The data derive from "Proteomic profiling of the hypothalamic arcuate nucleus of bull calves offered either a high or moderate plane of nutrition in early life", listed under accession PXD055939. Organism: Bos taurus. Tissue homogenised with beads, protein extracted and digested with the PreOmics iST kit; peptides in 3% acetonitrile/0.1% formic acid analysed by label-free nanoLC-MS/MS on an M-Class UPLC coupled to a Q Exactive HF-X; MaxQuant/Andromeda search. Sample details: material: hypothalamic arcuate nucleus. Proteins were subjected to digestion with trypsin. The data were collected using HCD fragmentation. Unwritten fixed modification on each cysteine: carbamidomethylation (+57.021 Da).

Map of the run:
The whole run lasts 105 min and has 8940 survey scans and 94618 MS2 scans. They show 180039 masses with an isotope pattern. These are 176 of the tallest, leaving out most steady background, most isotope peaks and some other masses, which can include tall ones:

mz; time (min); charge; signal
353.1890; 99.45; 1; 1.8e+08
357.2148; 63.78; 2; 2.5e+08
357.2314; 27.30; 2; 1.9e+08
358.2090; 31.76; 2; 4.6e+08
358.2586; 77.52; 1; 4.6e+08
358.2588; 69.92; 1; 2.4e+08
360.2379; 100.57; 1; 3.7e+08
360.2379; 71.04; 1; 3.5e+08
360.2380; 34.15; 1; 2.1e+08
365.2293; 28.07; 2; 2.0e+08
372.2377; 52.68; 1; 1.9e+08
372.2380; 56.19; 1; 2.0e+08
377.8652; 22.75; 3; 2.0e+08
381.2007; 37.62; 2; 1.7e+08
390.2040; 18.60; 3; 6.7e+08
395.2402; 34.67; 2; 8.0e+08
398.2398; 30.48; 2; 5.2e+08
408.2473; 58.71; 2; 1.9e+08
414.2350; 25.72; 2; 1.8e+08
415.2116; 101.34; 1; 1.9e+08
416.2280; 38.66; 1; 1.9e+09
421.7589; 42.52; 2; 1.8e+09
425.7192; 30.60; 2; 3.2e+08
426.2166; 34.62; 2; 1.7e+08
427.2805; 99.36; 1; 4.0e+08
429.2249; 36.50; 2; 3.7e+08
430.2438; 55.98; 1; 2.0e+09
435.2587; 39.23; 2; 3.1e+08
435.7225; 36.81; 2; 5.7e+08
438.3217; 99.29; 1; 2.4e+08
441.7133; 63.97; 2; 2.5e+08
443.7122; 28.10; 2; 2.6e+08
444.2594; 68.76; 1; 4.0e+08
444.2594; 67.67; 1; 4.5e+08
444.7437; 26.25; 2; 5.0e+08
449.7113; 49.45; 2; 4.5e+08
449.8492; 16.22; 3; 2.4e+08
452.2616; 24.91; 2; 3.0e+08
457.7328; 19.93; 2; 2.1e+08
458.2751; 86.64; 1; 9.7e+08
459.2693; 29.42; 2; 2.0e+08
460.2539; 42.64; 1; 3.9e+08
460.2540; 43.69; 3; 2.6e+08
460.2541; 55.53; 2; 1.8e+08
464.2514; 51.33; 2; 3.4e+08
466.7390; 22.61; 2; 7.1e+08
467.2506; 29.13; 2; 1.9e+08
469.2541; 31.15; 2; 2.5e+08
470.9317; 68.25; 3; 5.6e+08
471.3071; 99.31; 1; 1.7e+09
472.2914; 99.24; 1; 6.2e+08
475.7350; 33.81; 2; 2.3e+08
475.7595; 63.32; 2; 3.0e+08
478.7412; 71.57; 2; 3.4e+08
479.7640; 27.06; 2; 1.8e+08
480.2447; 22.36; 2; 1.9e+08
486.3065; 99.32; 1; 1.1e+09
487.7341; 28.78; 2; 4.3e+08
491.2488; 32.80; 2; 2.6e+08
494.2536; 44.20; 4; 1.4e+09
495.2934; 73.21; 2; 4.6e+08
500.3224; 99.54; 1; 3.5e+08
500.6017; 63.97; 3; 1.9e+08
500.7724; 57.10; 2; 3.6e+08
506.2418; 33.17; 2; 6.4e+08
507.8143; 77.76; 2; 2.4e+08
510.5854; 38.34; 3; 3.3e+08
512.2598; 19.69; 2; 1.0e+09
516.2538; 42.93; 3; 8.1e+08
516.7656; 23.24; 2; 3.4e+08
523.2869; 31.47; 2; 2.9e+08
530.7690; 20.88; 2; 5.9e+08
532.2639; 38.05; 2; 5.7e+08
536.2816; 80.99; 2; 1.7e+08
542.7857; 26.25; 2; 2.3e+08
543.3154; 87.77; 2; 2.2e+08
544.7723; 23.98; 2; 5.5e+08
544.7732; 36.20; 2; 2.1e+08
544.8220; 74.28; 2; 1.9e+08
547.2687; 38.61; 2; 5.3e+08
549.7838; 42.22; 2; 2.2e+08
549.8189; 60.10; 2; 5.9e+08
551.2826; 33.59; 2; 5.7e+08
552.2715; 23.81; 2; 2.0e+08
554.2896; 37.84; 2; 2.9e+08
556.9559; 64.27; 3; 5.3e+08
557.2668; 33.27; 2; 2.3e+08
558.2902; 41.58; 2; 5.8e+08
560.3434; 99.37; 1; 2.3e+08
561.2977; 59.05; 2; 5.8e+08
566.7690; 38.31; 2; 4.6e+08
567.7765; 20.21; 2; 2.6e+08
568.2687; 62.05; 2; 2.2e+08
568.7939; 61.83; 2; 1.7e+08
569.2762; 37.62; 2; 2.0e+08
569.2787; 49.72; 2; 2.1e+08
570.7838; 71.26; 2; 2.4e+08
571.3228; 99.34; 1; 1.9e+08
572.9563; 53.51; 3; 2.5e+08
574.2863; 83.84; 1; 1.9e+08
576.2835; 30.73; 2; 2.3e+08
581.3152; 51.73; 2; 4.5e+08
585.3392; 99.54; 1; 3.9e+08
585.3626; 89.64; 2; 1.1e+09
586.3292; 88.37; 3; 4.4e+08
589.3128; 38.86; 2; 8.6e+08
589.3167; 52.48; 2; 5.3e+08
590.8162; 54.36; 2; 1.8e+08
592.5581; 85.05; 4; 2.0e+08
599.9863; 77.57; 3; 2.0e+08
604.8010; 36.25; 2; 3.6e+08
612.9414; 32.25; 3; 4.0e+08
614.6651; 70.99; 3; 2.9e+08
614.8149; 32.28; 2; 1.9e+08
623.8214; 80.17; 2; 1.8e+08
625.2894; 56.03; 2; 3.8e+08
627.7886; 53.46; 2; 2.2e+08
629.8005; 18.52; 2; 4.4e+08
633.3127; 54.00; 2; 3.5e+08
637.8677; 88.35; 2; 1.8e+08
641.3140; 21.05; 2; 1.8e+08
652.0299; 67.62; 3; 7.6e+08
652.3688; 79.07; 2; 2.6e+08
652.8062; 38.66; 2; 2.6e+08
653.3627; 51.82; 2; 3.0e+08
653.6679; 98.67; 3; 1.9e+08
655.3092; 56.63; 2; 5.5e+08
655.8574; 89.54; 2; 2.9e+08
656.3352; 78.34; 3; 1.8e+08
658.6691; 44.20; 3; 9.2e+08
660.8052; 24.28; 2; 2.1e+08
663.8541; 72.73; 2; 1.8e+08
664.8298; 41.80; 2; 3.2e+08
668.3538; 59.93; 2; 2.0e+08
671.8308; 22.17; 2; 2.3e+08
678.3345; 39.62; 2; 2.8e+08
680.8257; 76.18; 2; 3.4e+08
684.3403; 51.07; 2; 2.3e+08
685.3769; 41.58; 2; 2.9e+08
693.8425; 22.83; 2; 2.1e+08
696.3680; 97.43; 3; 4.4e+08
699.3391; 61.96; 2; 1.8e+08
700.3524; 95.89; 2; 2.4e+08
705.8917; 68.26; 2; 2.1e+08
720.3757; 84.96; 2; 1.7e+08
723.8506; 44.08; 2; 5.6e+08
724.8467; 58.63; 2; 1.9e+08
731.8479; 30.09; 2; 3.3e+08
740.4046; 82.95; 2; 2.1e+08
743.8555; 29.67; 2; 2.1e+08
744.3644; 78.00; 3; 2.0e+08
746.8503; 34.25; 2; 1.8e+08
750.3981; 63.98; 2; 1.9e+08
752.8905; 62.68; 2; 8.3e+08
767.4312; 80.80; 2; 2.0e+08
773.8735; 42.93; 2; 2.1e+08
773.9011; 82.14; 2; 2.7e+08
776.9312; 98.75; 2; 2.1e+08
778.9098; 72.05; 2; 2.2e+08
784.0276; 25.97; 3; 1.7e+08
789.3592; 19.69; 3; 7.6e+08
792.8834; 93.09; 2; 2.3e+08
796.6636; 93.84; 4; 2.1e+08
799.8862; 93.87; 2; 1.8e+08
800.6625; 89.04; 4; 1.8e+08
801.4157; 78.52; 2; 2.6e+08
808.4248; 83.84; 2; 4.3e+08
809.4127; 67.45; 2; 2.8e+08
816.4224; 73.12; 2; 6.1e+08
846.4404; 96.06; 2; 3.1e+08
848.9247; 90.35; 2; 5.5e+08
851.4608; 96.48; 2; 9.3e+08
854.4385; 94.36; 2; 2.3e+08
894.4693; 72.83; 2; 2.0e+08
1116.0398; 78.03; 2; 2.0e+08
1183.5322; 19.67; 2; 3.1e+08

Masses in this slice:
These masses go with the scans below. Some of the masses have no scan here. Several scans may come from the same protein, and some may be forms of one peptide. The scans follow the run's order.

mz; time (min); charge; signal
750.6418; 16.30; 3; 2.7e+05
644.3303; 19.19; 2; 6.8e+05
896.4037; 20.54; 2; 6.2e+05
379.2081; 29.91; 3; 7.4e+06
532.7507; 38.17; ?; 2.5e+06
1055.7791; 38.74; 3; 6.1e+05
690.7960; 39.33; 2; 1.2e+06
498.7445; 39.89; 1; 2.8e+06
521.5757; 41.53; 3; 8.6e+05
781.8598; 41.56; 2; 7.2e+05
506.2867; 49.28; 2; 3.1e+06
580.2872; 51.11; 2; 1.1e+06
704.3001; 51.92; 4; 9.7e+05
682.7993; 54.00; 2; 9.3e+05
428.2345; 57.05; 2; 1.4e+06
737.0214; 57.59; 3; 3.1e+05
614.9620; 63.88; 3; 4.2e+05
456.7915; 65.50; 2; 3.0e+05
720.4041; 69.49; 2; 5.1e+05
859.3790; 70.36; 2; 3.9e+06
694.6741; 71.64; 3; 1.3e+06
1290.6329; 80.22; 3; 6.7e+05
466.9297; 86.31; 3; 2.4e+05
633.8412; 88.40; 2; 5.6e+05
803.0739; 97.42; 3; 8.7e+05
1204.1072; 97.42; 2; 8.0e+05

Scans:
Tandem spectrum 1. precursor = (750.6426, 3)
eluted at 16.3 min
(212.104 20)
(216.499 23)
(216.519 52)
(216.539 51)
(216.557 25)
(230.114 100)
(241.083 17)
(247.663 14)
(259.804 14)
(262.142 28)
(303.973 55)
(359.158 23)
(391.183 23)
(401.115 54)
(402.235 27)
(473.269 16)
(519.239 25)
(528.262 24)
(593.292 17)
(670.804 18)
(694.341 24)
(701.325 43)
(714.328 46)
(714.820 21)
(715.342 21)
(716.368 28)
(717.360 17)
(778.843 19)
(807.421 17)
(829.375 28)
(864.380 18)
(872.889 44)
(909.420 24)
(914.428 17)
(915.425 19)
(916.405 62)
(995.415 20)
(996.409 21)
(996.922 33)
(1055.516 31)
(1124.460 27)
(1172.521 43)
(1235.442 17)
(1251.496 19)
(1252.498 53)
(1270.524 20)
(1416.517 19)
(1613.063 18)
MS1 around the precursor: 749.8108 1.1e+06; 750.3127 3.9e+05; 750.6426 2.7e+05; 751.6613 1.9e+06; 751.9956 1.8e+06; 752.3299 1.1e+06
Peak labels: 402.235 is y4; 473.269 is y5; 670.804 is y12²⁺; 714.328 is y13²⁺; 778.843 is y14²⁺; 829.375 is y15²⁺; 872.889 is y16²⁺; 916.405 is y17²⁺; 996.409 is y18²⁺; 864.380 is y16-NH3²⁺; 241.083 is b2-H2O; 401.115 is b3-H2O
Leading candidate: EECSSTESTQQEHEDAPGTK
Confidence in the match: 90%
From: Pleckstrin homology-like domain family B member 1 (PHLDB1, G3N336)

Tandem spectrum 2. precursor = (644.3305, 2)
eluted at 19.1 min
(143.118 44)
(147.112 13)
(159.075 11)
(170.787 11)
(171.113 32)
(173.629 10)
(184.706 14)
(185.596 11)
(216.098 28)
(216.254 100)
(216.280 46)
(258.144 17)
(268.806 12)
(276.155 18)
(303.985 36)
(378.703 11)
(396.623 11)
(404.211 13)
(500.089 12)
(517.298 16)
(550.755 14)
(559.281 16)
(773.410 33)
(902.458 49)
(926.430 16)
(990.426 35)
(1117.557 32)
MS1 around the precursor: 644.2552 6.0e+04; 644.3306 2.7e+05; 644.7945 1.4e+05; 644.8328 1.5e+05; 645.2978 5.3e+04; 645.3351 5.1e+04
Peak labels: 147.112 is y1; 276.155 is y2; 404.211 is y3; 517.298 is y4; 773.410 is y6; 902.458 is y7; 1117.557 is y9; 559.281 is y9²⁺; 171.113 is b2; 258.144 is b3; 378.703 is y6-NH3²⁺; 550.755 is y9-NH3²⁺; 143.118 is a2; 159.075 is internal AS; 216.098 is internal SQ
Leading candidate: VASQEQQLQEK
Confidence in the match: 99%
From: DNA repair protein XRCC4 (XRCC4, A0AAA9T4X6)

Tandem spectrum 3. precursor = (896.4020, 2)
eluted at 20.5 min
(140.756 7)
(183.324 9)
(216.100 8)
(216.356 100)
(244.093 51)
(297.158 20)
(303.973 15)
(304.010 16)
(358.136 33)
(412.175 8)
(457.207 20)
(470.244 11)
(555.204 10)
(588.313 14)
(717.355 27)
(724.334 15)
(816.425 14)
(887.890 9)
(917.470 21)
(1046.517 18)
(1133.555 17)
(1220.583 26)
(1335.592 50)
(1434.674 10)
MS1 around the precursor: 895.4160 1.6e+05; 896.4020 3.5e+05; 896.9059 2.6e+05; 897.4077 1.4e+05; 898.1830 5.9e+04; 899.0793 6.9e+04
Peak labels: 588.313 is y5; 717.355 is y6; 816.425 is y7; 917.470 is y8; 1046.517 is y9; 1133.555 is y10; 1220.583 is y11; 1335.592 is y12; 1434.674 is y13; 244.093 is b2; 358.136 is b3; 457.207 is b4; 555.204 is b5-NH3; 216.100 is a2; 887.890 is precursor-NH3²⁺
Leading candidate: NENVDSSETVENQQAK
Confidence in the match: 99%
From: SPARC-like protein 1 (SPARCL1, Q3SYW7)

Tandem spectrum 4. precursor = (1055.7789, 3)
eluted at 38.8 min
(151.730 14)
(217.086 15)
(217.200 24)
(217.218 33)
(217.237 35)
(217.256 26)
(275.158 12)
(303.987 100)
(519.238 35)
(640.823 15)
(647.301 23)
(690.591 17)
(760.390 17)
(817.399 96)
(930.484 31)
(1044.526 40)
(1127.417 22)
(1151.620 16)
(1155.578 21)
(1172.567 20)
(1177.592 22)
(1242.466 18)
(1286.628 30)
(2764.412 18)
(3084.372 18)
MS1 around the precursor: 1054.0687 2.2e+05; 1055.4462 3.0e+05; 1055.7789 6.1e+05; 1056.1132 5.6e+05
Peak labels: 519.238 is y4; 647.301 is y5; 760.390 is y6; 817.399 is y7; 930.484 is y8; 1044.526 is y9; 1286.628 is y11; 1127.417 is b10
Leading candidate: SEEENHDQSADQEESYNQNLGLQDQEK via the M+1 peak
Confidence in the match: 90%
From: SPARC-like protein 1 (SPARCL1, Q3SYW7)

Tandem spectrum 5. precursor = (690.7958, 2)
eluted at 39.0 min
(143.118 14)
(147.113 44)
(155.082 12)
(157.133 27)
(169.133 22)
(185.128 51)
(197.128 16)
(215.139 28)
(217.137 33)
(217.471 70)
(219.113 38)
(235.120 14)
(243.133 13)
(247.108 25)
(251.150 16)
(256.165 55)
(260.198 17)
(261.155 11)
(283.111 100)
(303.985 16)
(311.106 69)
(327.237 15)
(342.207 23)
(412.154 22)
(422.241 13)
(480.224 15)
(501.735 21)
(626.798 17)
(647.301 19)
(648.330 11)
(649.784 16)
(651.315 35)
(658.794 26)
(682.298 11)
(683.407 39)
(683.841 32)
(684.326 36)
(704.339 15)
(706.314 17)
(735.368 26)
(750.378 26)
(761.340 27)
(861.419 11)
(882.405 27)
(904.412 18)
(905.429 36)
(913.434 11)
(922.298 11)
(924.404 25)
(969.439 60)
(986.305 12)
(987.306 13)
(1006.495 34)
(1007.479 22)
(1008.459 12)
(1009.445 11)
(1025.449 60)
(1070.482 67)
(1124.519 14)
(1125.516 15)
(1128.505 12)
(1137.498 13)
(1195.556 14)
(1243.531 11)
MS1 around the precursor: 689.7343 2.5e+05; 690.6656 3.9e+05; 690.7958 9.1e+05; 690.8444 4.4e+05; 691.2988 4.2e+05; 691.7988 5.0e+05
Peak labels: 147.113 is y1; 260.198 is y2; 648.330 is y5; 735.368 is y6; 882.405 is y7; 969.439 is y8; 1070.482 is y9; 311.106 is b2; 412.154 is b3; 247.108 is b2-CH4SO; 283.111 is a2; 658.794 is precursor-CH4SO²⁺
Leading candidate: M(ox)YTSM(ox)SDCLIK
Confidence in the match: 99%
From: Mitochondrial glutamate carrier 1 (SLC25A22, Q08DK4)

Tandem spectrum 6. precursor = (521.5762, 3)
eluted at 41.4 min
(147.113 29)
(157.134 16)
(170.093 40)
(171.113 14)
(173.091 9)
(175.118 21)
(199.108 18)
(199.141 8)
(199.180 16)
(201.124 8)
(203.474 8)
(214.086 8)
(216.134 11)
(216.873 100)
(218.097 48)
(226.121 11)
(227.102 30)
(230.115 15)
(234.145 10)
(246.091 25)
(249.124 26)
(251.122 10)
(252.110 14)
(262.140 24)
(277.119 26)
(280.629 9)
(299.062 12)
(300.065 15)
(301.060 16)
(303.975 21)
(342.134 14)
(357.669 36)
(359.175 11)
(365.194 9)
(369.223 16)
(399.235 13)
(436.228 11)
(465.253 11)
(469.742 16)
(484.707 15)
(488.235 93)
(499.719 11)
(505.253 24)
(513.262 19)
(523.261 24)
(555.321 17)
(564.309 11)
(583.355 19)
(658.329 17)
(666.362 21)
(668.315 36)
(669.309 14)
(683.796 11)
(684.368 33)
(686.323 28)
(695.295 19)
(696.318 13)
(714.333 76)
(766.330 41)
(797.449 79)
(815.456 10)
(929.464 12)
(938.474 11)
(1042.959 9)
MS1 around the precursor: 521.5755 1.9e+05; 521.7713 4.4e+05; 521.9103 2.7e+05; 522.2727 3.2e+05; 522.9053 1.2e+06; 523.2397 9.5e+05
Peak labels: 147.113 is y1; 262.140 is y2; 488.235 is y4; 714.333 is y6; 357.669 is y6²⁺; 252.110 is b2; 365.194 is b3; 436.228 is b4; 523.261 is b5; 686.323 is b6; 696.318 is y6-H2O; 505.253 is b5-H2O; 668.315 is b6-H2O; 658.329 is a6
Leading candidate: HNLASYYPEPEDK
Confidence in the match: 99%
From: Malic enzyme (ME3, A0AAA9S9H4)

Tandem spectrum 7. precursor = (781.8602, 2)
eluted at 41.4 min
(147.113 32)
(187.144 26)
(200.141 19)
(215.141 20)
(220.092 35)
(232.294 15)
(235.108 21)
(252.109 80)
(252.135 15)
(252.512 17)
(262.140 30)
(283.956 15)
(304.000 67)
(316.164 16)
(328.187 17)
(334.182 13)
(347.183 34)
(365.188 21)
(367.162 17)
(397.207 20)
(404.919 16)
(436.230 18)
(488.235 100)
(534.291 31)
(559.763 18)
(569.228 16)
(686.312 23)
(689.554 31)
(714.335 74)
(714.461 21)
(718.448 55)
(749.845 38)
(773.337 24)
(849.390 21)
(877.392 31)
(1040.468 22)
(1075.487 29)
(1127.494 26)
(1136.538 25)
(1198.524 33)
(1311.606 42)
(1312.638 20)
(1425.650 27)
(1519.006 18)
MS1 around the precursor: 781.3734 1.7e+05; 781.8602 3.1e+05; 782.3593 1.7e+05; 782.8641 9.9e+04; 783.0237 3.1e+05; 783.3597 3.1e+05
The same neutral mass as scan 6, at another charge and at about the same time. Recurring here: that scan's b2, b3, b4, y1, y2, y4 and y6.
Peak labels: 147.113 is y1; 262.140 is y2; 488.235 is y4; 714.335 is y6; 877.392 is y7; 1040.468 is y8; 1127.494 is y9; 1198.524 is y10; 1311.606 is y11; 1425.650 is y12; 252.109 is b2; 365.188 is b3; 436.230 is b4; 849.390 is b7; 1075.487 is b9; 347.183 is b3-H2O; 773.337 is precursor-NH3²⁺
Leading candidate: HNLASYYPEPEDK
Confidence in the match: 99%
From: Malic enzyme (ME3, A0AAA9S9H4)

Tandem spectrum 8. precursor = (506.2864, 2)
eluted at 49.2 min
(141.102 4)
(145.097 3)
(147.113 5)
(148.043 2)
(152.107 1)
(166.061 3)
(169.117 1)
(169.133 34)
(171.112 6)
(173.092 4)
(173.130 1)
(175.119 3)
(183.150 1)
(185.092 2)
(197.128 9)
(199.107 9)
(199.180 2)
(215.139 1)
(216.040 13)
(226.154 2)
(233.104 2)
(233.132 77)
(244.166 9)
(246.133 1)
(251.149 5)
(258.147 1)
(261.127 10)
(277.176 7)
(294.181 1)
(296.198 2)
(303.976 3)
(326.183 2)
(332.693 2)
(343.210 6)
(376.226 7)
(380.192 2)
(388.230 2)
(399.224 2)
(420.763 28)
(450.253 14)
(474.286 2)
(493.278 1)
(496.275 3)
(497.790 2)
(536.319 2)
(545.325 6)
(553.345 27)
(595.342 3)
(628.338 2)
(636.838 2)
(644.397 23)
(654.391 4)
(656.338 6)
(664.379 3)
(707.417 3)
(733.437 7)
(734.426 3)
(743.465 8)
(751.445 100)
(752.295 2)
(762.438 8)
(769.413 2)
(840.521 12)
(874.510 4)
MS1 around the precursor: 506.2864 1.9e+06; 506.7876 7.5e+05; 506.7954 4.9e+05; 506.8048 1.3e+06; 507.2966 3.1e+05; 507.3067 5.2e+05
Peak labels: 175.119 is y1; 343.210 is y3; 553.345 is y5; 277.176 is y5²⁺; 654.391 is y6; 751.445 is y7; 376.226 is y7²⁺; 261.127 is b2; 326.183 is y3-NH3; 536.319 is y5-NH3; 733.437 is y7-H2O; 734.426 is y7-NH3; 197.128 is b2-CH4SO; 294.181 is b3-CH4SO; 233.132 is a2; 474.286 is precursor-CH4SO²⁺; 171.112 is internal PT-CO; 199.107 is internal PT
Leading candidate: M(ox)IPTPLPAR
Confidence in the match: 99%
From: Drebrin (DBN1, A0A3S5ZP47)
Another precursor seems to contribute: IHELYLPK/2 at m/z 506.79, with 147.113 is y1; 244.166 is y2; 251.149 is b2; 380.192 is b3; 493.278 is b4; 656.338 is b5; 762.438 is y6

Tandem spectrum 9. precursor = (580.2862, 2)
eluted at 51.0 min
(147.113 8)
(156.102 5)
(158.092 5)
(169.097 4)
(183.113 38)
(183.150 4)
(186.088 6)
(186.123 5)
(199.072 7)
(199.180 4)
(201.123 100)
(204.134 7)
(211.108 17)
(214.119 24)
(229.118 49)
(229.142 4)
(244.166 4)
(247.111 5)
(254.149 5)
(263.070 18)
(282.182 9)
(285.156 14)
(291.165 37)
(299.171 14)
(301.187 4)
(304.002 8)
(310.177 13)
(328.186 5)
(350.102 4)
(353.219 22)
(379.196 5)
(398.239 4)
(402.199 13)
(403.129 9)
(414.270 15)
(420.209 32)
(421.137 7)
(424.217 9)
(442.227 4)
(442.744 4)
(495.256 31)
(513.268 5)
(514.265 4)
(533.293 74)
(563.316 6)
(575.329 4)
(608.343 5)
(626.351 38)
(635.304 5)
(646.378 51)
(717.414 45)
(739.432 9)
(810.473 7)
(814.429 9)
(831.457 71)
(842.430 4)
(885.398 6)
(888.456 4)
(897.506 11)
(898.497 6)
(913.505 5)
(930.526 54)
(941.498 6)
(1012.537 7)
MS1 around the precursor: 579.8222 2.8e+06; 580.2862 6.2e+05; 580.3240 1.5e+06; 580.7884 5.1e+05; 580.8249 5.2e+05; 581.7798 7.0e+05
Peak labels: 147.113 is y1; 244.166 is y2; 301.187 is y3; 414.270 is y4; 626.351 is y6; 739.432 is y7; 810.473 is y8; 897.506 is y9; 1012.537 is y10; 263.070 is b2; 350.102 is b3; 421.137 is b4; 608.343 is y6-H2O; 199.072 is b2-CH4SO; 403.129 is b4-H2O
Leading candidate: M(ox)DSAIPDLGPK
Confidence in the match: 90%
From: TBC1 domain family member 24 (TBC1D24, Q29RJ2)
Another precursor seems to contribute: EVVNAIIESGK/2 at m/z 579.82, with 204.134 is y2; 229.118 is b2; 291.165 is y3; 328.186 is b3; 420.209 is y4; 442.227 is b4; 513.268 is b5; 533.293 is y5; 646.378 is y6; 717.414 is y7; 831.457 is y8; 930.526 is y9

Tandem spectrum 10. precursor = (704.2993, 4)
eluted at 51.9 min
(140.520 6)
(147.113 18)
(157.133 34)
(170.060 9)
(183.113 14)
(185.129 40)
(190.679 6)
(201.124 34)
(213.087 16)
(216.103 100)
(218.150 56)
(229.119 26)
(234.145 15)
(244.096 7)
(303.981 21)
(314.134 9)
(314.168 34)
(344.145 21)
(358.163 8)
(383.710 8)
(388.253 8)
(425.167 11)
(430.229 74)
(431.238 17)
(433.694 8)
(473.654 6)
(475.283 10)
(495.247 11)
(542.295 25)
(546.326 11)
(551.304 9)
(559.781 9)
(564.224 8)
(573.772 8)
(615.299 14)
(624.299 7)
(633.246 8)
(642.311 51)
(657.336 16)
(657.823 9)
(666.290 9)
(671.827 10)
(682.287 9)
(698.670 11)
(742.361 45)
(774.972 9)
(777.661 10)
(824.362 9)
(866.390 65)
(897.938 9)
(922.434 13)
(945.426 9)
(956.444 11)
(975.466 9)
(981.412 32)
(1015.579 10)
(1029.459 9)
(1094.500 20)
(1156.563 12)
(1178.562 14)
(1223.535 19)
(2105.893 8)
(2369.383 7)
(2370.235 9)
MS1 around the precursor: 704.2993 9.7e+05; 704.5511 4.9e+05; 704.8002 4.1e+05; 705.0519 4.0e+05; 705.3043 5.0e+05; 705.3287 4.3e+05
Peak labels: nothing assigned
Leading candidate: no confident match

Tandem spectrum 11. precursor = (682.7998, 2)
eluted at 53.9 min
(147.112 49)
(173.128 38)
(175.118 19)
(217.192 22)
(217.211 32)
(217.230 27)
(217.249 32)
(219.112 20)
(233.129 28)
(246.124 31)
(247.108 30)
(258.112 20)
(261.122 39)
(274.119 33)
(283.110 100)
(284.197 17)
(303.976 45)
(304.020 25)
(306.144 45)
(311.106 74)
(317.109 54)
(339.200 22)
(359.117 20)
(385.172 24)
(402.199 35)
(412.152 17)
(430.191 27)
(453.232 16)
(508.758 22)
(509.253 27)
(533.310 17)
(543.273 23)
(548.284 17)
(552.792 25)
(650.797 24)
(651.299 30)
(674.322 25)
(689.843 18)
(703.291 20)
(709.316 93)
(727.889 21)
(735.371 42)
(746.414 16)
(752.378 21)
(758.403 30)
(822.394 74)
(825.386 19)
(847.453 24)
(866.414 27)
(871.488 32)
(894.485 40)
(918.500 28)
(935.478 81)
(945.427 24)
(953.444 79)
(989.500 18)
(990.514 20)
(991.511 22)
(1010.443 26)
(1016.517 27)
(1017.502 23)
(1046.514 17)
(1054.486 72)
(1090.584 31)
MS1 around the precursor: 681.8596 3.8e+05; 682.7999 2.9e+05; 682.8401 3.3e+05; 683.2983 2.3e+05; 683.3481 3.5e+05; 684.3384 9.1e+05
Compared with scan 5, the neutral mass is about 15.99 Da lighter. Recurring here: scan 5's b2, b3, y1 and y6. Moved by the same mass: that scan's y7 to 866.414, y8 to 953.444, y9 to 1054.486.
Peak labels: 147.112 is y1; 533.310 is y4; 735.371 is y6; 866.414 is y7; 953.444 is y8; 1054.486 is y9; 311.106 is b2; 412.152 is b3; 247.108 is b2-CH4SO; 283.110 is a2; 650.797 is precursor-CH4SO²⁺; 651.299 is precursor-CH4SO²⁺ 13C
Leading candidate: M(ox)YTSMSDCLIK
Confidence in the match: 99%
From: Mitochondrial glutamate carrier 1 (SLC25A22, Q08DK4)

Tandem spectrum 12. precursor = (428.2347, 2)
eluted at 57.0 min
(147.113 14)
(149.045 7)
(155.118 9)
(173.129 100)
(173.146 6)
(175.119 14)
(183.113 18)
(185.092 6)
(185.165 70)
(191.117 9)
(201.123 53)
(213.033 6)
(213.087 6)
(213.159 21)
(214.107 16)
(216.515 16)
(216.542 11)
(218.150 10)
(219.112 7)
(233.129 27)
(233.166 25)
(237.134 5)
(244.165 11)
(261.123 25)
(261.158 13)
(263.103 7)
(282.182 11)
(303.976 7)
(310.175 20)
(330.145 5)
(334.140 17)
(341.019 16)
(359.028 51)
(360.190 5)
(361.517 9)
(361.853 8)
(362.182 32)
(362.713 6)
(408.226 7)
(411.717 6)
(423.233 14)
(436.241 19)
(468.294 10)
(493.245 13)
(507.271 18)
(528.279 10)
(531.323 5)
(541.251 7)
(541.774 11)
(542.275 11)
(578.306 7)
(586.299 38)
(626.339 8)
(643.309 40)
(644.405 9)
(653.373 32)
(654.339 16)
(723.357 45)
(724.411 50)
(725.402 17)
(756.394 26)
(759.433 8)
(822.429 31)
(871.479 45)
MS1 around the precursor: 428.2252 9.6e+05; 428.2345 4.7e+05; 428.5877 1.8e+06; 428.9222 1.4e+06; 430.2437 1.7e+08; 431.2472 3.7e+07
Peak labels: 147.113 is y1; 310.175 is y2; 528.279 is y4; 643.309 is y5; 756.394 is y6; 213.159 is b2; 185.165 is a2
Leading candidate: VLDFAYK
Confidence in the match: 98%
From: Malic enzyme (ME3, A0AAA9S9H4)
Another precursor seems to contribute: LSPYVHYTFR/3 at m/z 428.23, with 175.119 is y1; 201.123 is b2; 423.233 is y3; 586.299 is y4; 723.357 is y5; 822.429 is y6

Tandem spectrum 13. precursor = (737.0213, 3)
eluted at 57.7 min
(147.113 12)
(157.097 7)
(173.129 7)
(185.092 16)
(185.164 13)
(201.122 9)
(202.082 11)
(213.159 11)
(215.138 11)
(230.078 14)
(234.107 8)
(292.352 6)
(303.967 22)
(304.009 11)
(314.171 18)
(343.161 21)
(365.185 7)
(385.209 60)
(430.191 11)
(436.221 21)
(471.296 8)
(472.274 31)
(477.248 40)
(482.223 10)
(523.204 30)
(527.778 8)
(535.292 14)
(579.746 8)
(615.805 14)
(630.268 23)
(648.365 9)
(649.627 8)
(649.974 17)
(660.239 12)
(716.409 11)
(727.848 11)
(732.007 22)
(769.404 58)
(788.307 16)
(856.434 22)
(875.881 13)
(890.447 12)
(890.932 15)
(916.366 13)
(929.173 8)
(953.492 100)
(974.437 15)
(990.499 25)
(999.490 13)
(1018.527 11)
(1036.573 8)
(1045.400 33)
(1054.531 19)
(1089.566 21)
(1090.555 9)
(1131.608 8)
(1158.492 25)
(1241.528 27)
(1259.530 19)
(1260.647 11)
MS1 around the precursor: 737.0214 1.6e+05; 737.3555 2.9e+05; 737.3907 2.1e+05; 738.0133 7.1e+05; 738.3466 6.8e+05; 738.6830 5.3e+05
Peak labels: 147.113 is y1; 365.185 is y3; 436.221 is y4; 535.292 is y5; 648.365 is y6; 1018.527 is y10; 890.447 is y17²⁺; 990.499 is y19²⁺; 230.078 is b2; 343.161 is b3; 430.191 is b4; 471.296 is y5-CH4SO; 202.082 is a2
Leading candidate: NDLSPTTVM(ox)SEGAQNIVAAM(ox)K
Confidence in the match: 90%
From: Flavin reductase (NADPH) (BLVRB, P52556)
Another precursor seems to contribute: MEFHDQQELTPSPAEPLDK/3 at m/z 738.01, with 472.274 is y4; 769.404 is y7; 788.307 is b6; 916.366 is b7; 953.492 is y9; 1045.400 is b8; 1158.492 is b9; 1259.530 is b10

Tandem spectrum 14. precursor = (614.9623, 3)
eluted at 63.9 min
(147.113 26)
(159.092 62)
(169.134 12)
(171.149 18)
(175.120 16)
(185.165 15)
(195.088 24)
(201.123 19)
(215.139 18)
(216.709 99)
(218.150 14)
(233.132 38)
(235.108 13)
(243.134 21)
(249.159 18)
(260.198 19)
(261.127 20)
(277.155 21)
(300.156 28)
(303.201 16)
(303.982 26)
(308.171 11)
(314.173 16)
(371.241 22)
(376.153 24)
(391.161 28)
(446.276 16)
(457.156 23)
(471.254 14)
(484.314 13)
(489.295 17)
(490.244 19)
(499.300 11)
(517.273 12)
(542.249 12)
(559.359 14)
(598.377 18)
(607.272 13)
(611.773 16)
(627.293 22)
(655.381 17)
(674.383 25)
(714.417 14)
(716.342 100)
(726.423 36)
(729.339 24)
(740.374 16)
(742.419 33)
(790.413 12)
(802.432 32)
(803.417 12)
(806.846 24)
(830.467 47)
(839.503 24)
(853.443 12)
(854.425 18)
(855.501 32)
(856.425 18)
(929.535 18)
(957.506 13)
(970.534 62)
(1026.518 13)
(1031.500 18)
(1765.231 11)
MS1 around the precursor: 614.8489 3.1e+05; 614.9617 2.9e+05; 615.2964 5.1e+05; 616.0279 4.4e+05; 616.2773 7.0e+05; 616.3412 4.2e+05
Peak labels: 147.113 is y1; 260.198 is y2; 490.244 is y4; 716.342 is y6; 195.088 is b2; 308.171 is b3; 627.293 is b6; 740.374 is b7; 854.425 is b8; 457.156 is internal PEDD; 159.092 is immonium W
Leading candidate: GHLATM(ox)LNSWPEDDIK
Confidence in the match: 99%
From: Malic enzyme (ME3, A0AAA9S9H4)
Another precursor seems to contribute: M(ox)IDLSGNPVLR/2 at m/z 615.83, with 175.120 is y1; 261.127 is b2; 376.153 is b3; 742.419 is y7; 855.501 is y8; 970.534 is y9

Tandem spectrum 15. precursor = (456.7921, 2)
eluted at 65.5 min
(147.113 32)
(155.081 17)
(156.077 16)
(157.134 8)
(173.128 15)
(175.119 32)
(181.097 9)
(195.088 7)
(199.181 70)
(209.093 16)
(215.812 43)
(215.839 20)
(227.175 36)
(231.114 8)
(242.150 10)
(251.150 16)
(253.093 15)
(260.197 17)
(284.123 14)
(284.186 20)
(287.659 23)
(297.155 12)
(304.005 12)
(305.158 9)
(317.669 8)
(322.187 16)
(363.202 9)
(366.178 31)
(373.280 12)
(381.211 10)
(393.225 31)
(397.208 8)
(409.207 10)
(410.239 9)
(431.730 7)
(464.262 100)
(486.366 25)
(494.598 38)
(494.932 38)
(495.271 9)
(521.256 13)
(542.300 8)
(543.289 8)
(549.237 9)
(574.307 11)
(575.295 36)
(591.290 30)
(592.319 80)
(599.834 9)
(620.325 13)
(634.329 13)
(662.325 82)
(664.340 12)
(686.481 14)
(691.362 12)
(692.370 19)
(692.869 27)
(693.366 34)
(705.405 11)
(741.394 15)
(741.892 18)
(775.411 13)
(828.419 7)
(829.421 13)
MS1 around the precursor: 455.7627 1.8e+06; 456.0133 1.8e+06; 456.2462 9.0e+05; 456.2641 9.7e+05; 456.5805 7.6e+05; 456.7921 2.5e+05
Peak labels: 147.113 is y1; 260.197 is y2; 373.280 is y3; 486.366 is y4; 686.481 is y6; 209.093 is b2-H2O; 409.207 is b4-H2O
Leading candidate: EPTVLLIK
Confidence in the match: 90%
From: TBC1 domain family member 24 (TBC1D24, Q29RJ2)
Another precursor seems to contribute: IHDPAGALQAAFR/3 at m/z 456.25, with 175.119 is y1; 251.150 is b2; 322.187 is y2; 366.178 is b3; 393.225 is y3; 464.262 is y4; 591.290 is b6; 592.319 is y5; 662.325 is b7; 705.405 is y6; 775.411 is b8

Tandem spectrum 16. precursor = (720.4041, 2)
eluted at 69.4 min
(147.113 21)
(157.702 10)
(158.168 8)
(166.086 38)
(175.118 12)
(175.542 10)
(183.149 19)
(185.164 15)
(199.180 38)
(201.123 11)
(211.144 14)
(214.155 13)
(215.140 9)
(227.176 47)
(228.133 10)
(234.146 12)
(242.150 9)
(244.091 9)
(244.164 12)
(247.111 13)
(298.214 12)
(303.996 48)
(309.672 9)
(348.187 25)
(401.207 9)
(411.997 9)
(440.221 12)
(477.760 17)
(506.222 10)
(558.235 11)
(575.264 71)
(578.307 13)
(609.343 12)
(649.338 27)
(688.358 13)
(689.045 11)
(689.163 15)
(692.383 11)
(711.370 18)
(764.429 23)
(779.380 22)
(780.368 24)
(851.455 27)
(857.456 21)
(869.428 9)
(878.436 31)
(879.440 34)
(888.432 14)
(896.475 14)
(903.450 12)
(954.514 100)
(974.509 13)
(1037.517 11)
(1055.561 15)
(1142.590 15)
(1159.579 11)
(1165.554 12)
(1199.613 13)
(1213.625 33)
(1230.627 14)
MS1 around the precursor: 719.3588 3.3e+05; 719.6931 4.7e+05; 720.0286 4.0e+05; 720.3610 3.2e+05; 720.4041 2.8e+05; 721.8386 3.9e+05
Peak labels: 147.113 is y1; 857.456 is y7; 954.514 is y8; 477.760 is y8²⁺; 1055.561 is y9; 1142.590 is y10; 1213.625 is y11; 227.176 is b2; 298.214 is b3; 199.180 is a2
Leading candidate: LLASTPPEEILEK
Confidence in the match: 99%
From: UPF0235 protein C15orf40 homolog (Q3ZBP8)

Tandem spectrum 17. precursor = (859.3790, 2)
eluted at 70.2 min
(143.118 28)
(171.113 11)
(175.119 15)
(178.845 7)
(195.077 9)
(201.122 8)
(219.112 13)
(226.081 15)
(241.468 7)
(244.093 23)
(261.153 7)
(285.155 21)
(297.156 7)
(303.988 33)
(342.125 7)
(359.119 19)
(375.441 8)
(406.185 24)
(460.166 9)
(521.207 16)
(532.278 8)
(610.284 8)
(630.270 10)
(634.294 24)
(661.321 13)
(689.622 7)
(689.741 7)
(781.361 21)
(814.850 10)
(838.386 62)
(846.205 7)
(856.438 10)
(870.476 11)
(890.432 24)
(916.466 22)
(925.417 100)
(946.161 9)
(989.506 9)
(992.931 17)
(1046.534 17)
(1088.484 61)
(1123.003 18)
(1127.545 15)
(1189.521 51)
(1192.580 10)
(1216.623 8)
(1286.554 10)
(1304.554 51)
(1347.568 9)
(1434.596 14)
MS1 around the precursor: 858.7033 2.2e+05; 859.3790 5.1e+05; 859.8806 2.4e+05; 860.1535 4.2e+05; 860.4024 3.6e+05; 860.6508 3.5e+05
Peak labels: 175.119 is y1; 406.185 is y3; 521.207 is y4; 634.294 is y5; 781.361 is y6; 838.386 is y7; 925.417 is y8; 1088.484 is y9; 1189.521 is y10; 1304.554 is y11; 171.113 is b2; 285.155 is b3; 630.270 is b6; 1286.554 is y11-H2O; 143.118 is a2; 226.081 is internal NE-H2O; 244.093 is internal NE; 359.119 is internal NED; 460.166 is internal NEDT
Leading candidate: GINEDTYSGFLDCAR
Confidence in the match: 99%
From: Mitochondrial glutamate carrier 1 (SLC25A22, Q08DK4)

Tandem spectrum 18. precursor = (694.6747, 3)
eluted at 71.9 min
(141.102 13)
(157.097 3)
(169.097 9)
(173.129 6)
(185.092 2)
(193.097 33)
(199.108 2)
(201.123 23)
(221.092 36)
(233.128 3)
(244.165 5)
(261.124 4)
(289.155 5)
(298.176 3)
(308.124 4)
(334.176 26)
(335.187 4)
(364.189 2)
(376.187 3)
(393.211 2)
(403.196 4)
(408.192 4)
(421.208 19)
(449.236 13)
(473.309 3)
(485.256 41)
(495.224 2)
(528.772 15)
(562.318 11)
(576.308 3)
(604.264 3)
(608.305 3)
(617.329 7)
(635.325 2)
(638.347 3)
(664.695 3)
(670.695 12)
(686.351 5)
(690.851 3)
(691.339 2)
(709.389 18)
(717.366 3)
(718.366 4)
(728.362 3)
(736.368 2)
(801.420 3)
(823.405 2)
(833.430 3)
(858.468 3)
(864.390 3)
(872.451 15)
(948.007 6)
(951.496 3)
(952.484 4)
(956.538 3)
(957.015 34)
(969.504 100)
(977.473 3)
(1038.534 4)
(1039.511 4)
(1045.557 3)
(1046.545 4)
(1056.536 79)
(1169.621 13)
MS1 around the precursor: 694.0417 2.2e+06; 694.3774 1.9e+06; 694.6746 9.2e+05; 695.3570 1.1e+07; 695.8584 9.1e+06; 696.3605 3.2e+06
Peak labels: nothing assigned
Leading candidate: unidentified
A peptide near this m/z would explain some peaks: GYISPYFINTSK/2 at m/z 695.36, with 221.092 is b2; 334.176 is b3; 421.208 is b4; 449.236 is y4; 562.318 is y5; 709.389 is y6; 872.451 is y7; 969.504 is y8; 1056.536 is y9; 1169.621 is y10

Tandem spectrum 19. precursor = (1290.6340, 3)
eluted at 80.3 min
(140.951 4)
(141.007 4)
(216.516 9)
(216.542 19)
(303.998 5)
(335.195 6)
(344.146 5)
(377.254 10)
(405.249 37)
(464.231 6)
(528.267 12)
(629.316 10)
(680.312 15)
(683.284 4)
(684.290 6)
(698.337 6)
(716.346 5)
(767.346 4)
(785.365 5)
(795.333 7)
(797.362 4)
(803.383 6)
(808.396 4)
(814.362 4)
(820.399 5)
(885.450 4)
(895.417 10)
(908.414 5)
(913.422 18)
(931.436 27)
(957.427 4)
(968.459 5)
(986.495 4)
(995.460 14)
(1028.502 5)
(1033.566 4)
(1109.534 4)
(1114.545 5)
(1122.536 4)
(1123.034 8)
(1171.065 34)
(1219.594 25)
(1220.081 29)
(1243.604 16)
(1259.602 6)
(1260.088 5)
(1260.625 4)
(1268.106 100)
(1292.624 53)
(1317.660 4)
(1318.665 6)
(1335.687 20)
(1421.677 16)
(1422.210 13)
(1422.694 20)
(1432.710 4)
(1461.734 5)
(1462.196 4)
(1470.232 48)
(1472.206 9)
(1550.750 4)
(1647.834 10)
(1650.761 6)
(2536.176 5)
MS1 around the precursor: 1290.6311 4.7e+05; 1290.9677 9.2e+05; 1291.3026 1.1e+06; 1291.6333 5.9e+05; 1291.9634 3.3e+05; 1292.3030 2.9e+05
Peak labels: 335.195 is y3; 464.231 is y4; 680.312 is y6; 795.333 is y7; 908.414 is y8; 995.460 is y9; 1292.624 is y12; 1421.677 is y13; 1650.761 is y15; 1122.536 is y21²⁺; 1171.065 is y22²⁺; 1219.594 is y23²⁺; 1268.106 is y24²⁺; 1470.232 is y28²⁺; 528.267 is b5; 629.316 is b6; 716.346 is b7; 803.383 is b8; 931.436 is b9; 1028.502 is b10; 1335.687 is b13; 1432.710 is b14; 1259.602 is y24-NH3²⁺; 1461.734 is y28-NH3²⁺; 698.337 is b7-H2O; 785.365 is b8-H2O; 913.422 is b9-H2O; 1317.660 is b13-H2O; 1318.665 is b13-NH3; 344.146 is internal DEV; 405.249 is internal PPPL; 1123.034 is y21²⁺ 13C
Leading candidate: ALDEVTSSQPPPLPPPPPAAQETQEPSLSLDSEETSK
Confidence in the match: 99%
From: Drebrin (DBN1, A0A3S5ZP47)

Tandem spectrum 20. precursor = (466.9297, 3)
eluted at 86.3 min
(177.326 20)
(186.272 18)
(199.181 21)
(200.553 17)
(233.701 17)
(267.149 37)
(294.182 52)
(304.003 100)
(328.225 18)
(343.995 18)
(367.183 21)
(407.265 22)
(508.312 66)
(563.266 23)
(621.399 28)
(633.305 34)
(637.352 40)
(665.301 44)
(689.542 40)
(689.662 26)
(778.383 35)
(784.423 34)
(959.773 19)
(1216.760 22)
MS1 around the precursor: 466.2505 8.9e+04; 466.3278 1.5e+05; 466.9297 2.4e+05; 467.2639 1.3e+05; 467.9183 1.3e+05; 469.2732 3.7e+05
Peak labels: 294.182 is y2; 407.265 is y3; 508.312 is y4; 621.399 is y5; 665.301 is b6; 778.383 is b7; 328.225 is internal IIT
Leading candidate: ANHLDNIITIFK
Confidence in the match: 90%
From: type I protein arginine methyltransferase (PRMT8, F1MEB9)

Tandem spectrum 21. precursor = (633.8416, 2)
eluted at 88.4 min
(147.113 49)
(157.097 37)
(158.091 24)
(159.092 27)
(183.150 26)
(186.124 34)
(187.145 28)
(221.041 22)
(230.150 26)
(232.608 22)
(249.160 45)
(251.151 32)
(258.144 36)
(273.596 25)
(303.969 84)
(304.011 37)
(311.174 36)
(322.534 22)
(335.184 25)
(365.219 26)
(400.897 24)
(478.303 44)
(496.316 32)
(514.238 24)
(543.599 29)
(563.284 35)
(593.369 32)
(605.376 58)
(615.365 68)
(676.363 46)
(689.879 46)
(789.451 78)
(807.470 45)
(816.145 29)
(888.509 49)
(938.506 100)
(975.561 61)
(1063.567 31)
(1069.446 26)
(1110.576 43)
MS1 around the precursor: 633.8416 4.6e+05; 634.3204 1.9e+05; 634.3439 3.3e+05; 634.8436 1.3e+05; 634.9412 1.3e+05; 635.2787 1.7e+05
Peak labels: 147.113 is y1; 563.284 is y4; 676.363 is y5; 789.451 is y6; 888.509 is y7; 975.561 is y8; 159.092 is immonium W
Leading candidate: GAYSVLLETWK
Confidence in the match: 95%
From: Armadillo repeat-containing protein 6 (ARMC6, A0A3Q1NCV1)

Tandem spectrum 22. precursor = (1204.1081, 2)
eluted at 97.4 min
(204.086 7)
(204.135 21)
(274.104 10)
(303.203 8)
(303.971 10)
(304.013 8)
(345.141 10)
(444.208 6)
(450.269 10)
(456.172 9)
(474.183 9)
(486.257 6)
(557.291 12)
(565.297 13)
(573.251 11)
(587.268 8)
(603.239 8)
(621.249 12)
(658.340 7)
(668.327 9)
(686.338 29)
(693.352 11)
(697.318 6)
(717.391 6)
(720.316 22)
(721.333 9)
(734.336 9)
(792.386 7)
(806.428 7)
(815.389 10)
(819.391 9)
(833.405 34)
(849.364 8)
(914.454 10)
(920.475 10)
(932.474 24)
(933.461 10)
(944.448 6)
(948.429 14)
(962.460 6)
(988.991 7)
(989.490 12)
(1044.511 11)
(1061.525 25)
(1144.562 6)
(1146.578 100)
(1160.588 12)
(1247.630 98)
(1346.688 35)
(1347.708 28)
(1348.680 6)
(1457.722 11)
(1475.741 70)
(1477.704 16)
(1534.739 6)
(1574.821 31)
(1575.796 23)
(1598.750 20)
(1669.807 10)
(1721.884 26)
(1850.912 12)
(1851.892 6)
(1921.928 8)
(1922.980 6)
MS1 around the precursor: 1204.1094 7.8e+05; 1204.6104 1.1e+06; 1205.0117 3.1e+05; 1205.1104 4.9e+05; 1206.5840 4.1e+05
Peak labels: 204.135 is y2; 303.203 is y3; 450.269 is y4; 565.297 is y5; 693.352 is y6; 806.428 is y7; 920.475 is y8; 1146.578 is y10; 1247.630 is y11; 1346.688 is y12; 1475.741 is y13; 1574.821 is y14; 1721.884 is y15; 1850.912 is y16; 1921.928 is y17; 486.257 is b5; 557.291 is b6; 686.338 is b7; 833.405 is b8; 932.474 is b9; 1061.525 is b10; 1160.588 is b11; 1457.722 is y13-H2O; 668.327 is b7-H2O; 815.389 is b8-H2O; 914.454 is b9-H2O; 658.340 is a7; 274.104 is internal SGE; 345.141 is internal SGEA; 697.318 is internal PENLQD
Leading candidate: IVSGEAEFVEVTPENLQDFVGK
Confidence in the match: 99%
From: Lon protease homolog, mitochondrial (LONP1, Q59HJ6)

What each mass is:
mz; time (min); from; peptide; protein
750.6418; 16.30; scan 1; EECSSTESTQQEHEDAPGTK; PHLDB1
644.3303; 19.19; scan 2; VASQEQQLQEK; XRCC4
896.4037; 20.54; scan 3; NENVDSSETVENQQAK; SPARCL1
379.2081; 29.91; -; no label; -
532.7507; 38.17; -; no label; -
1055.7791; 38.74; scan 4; SEEENHDQSADQEESYNQNLGLQDQEK via the M+1 peak; SPARCL1
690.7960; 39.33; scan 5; M(ox)YTSM(ox)SDCLIK; SLC25A22
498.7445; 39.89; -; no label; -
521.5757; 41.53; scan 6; HNLASYYPEPEDK; ME3
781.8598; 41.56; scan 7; HNLASYYPEPEDK; ME3
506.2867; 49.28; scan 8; M(ox)IPTPLPAR; DBN1
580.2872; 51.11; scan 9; M(ox)DSAIPDLGPK; TBC1D24
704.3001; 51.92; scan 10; no label; -
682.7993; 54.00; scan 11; M(ox)YTSMSDCLIK; SLC25A22
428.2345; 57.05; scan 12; VLDFAYK; ME3
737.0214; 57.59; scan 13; NDLSPTTVM(ox)SEGAQNIVAAM(ox)K; BLVRB
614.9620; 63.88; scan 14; GHLATM(ox)LNSWPEDDIK; ME3
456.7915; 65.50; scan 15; EPTVLLIK; TBC1D24
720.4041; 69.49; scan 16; LLASTPPEEILEK; UPF0235 protein C15orf40 homolog (Q3ZBP8)
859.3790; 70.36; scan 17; GINEDTYSGFLDCAR; SLC25A22
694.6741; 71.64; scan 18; no label; -
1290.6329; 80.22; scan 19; ALDEVTSSQPPPLPPPPPAAQETQEPSLSLDSEETSK; DBN1
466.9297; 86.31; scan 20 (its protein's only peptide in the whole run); ANHLDNIITIFK; PRMT8 (rests on one peptide)
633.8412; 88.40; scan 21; GAYSVLLETWK; ARMC6
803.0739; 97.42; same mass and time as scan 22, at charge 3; IVSGEAEFVEVTPENLQDFVGK; LONP1
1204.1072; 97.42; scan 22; IVSGEAEFVEVTPENLQDFVGK; LONP1

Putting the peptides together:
- Scans 3 and 4: 2 peptides of SPARC-like protein 1 (SPARCL1, Q3SYW7). These scans cover residues 83-109 and 383-398 of its 654 residues.
- Scans 5, 11 and 17: 2 peptides of Mitochondrial glutamate carrier 1 (SLC25A22, Q08DK4). These scans cover residues 45-55 and 259-273 of its 322 residues.
- Scans 6, 7, 12 and 14: 3 peptides of Malic enzyme (ME3, A0AAA9S9H4). These scans cover residues 166-181 and 666-685 of its 718 residues.
- Scans 8 and 19: 2 peptides of Drebrin (DBN1, A0A3S5ZP47). These scans cover residues 374-382 and 401-437 of its 706 residues.
- Scans 9 and 15: 2 peptides of TBC1 domain family member 24 (TBC1D24, Q29RJ2). These scans cover residues 15-25 and 390-397 of its 516 residues.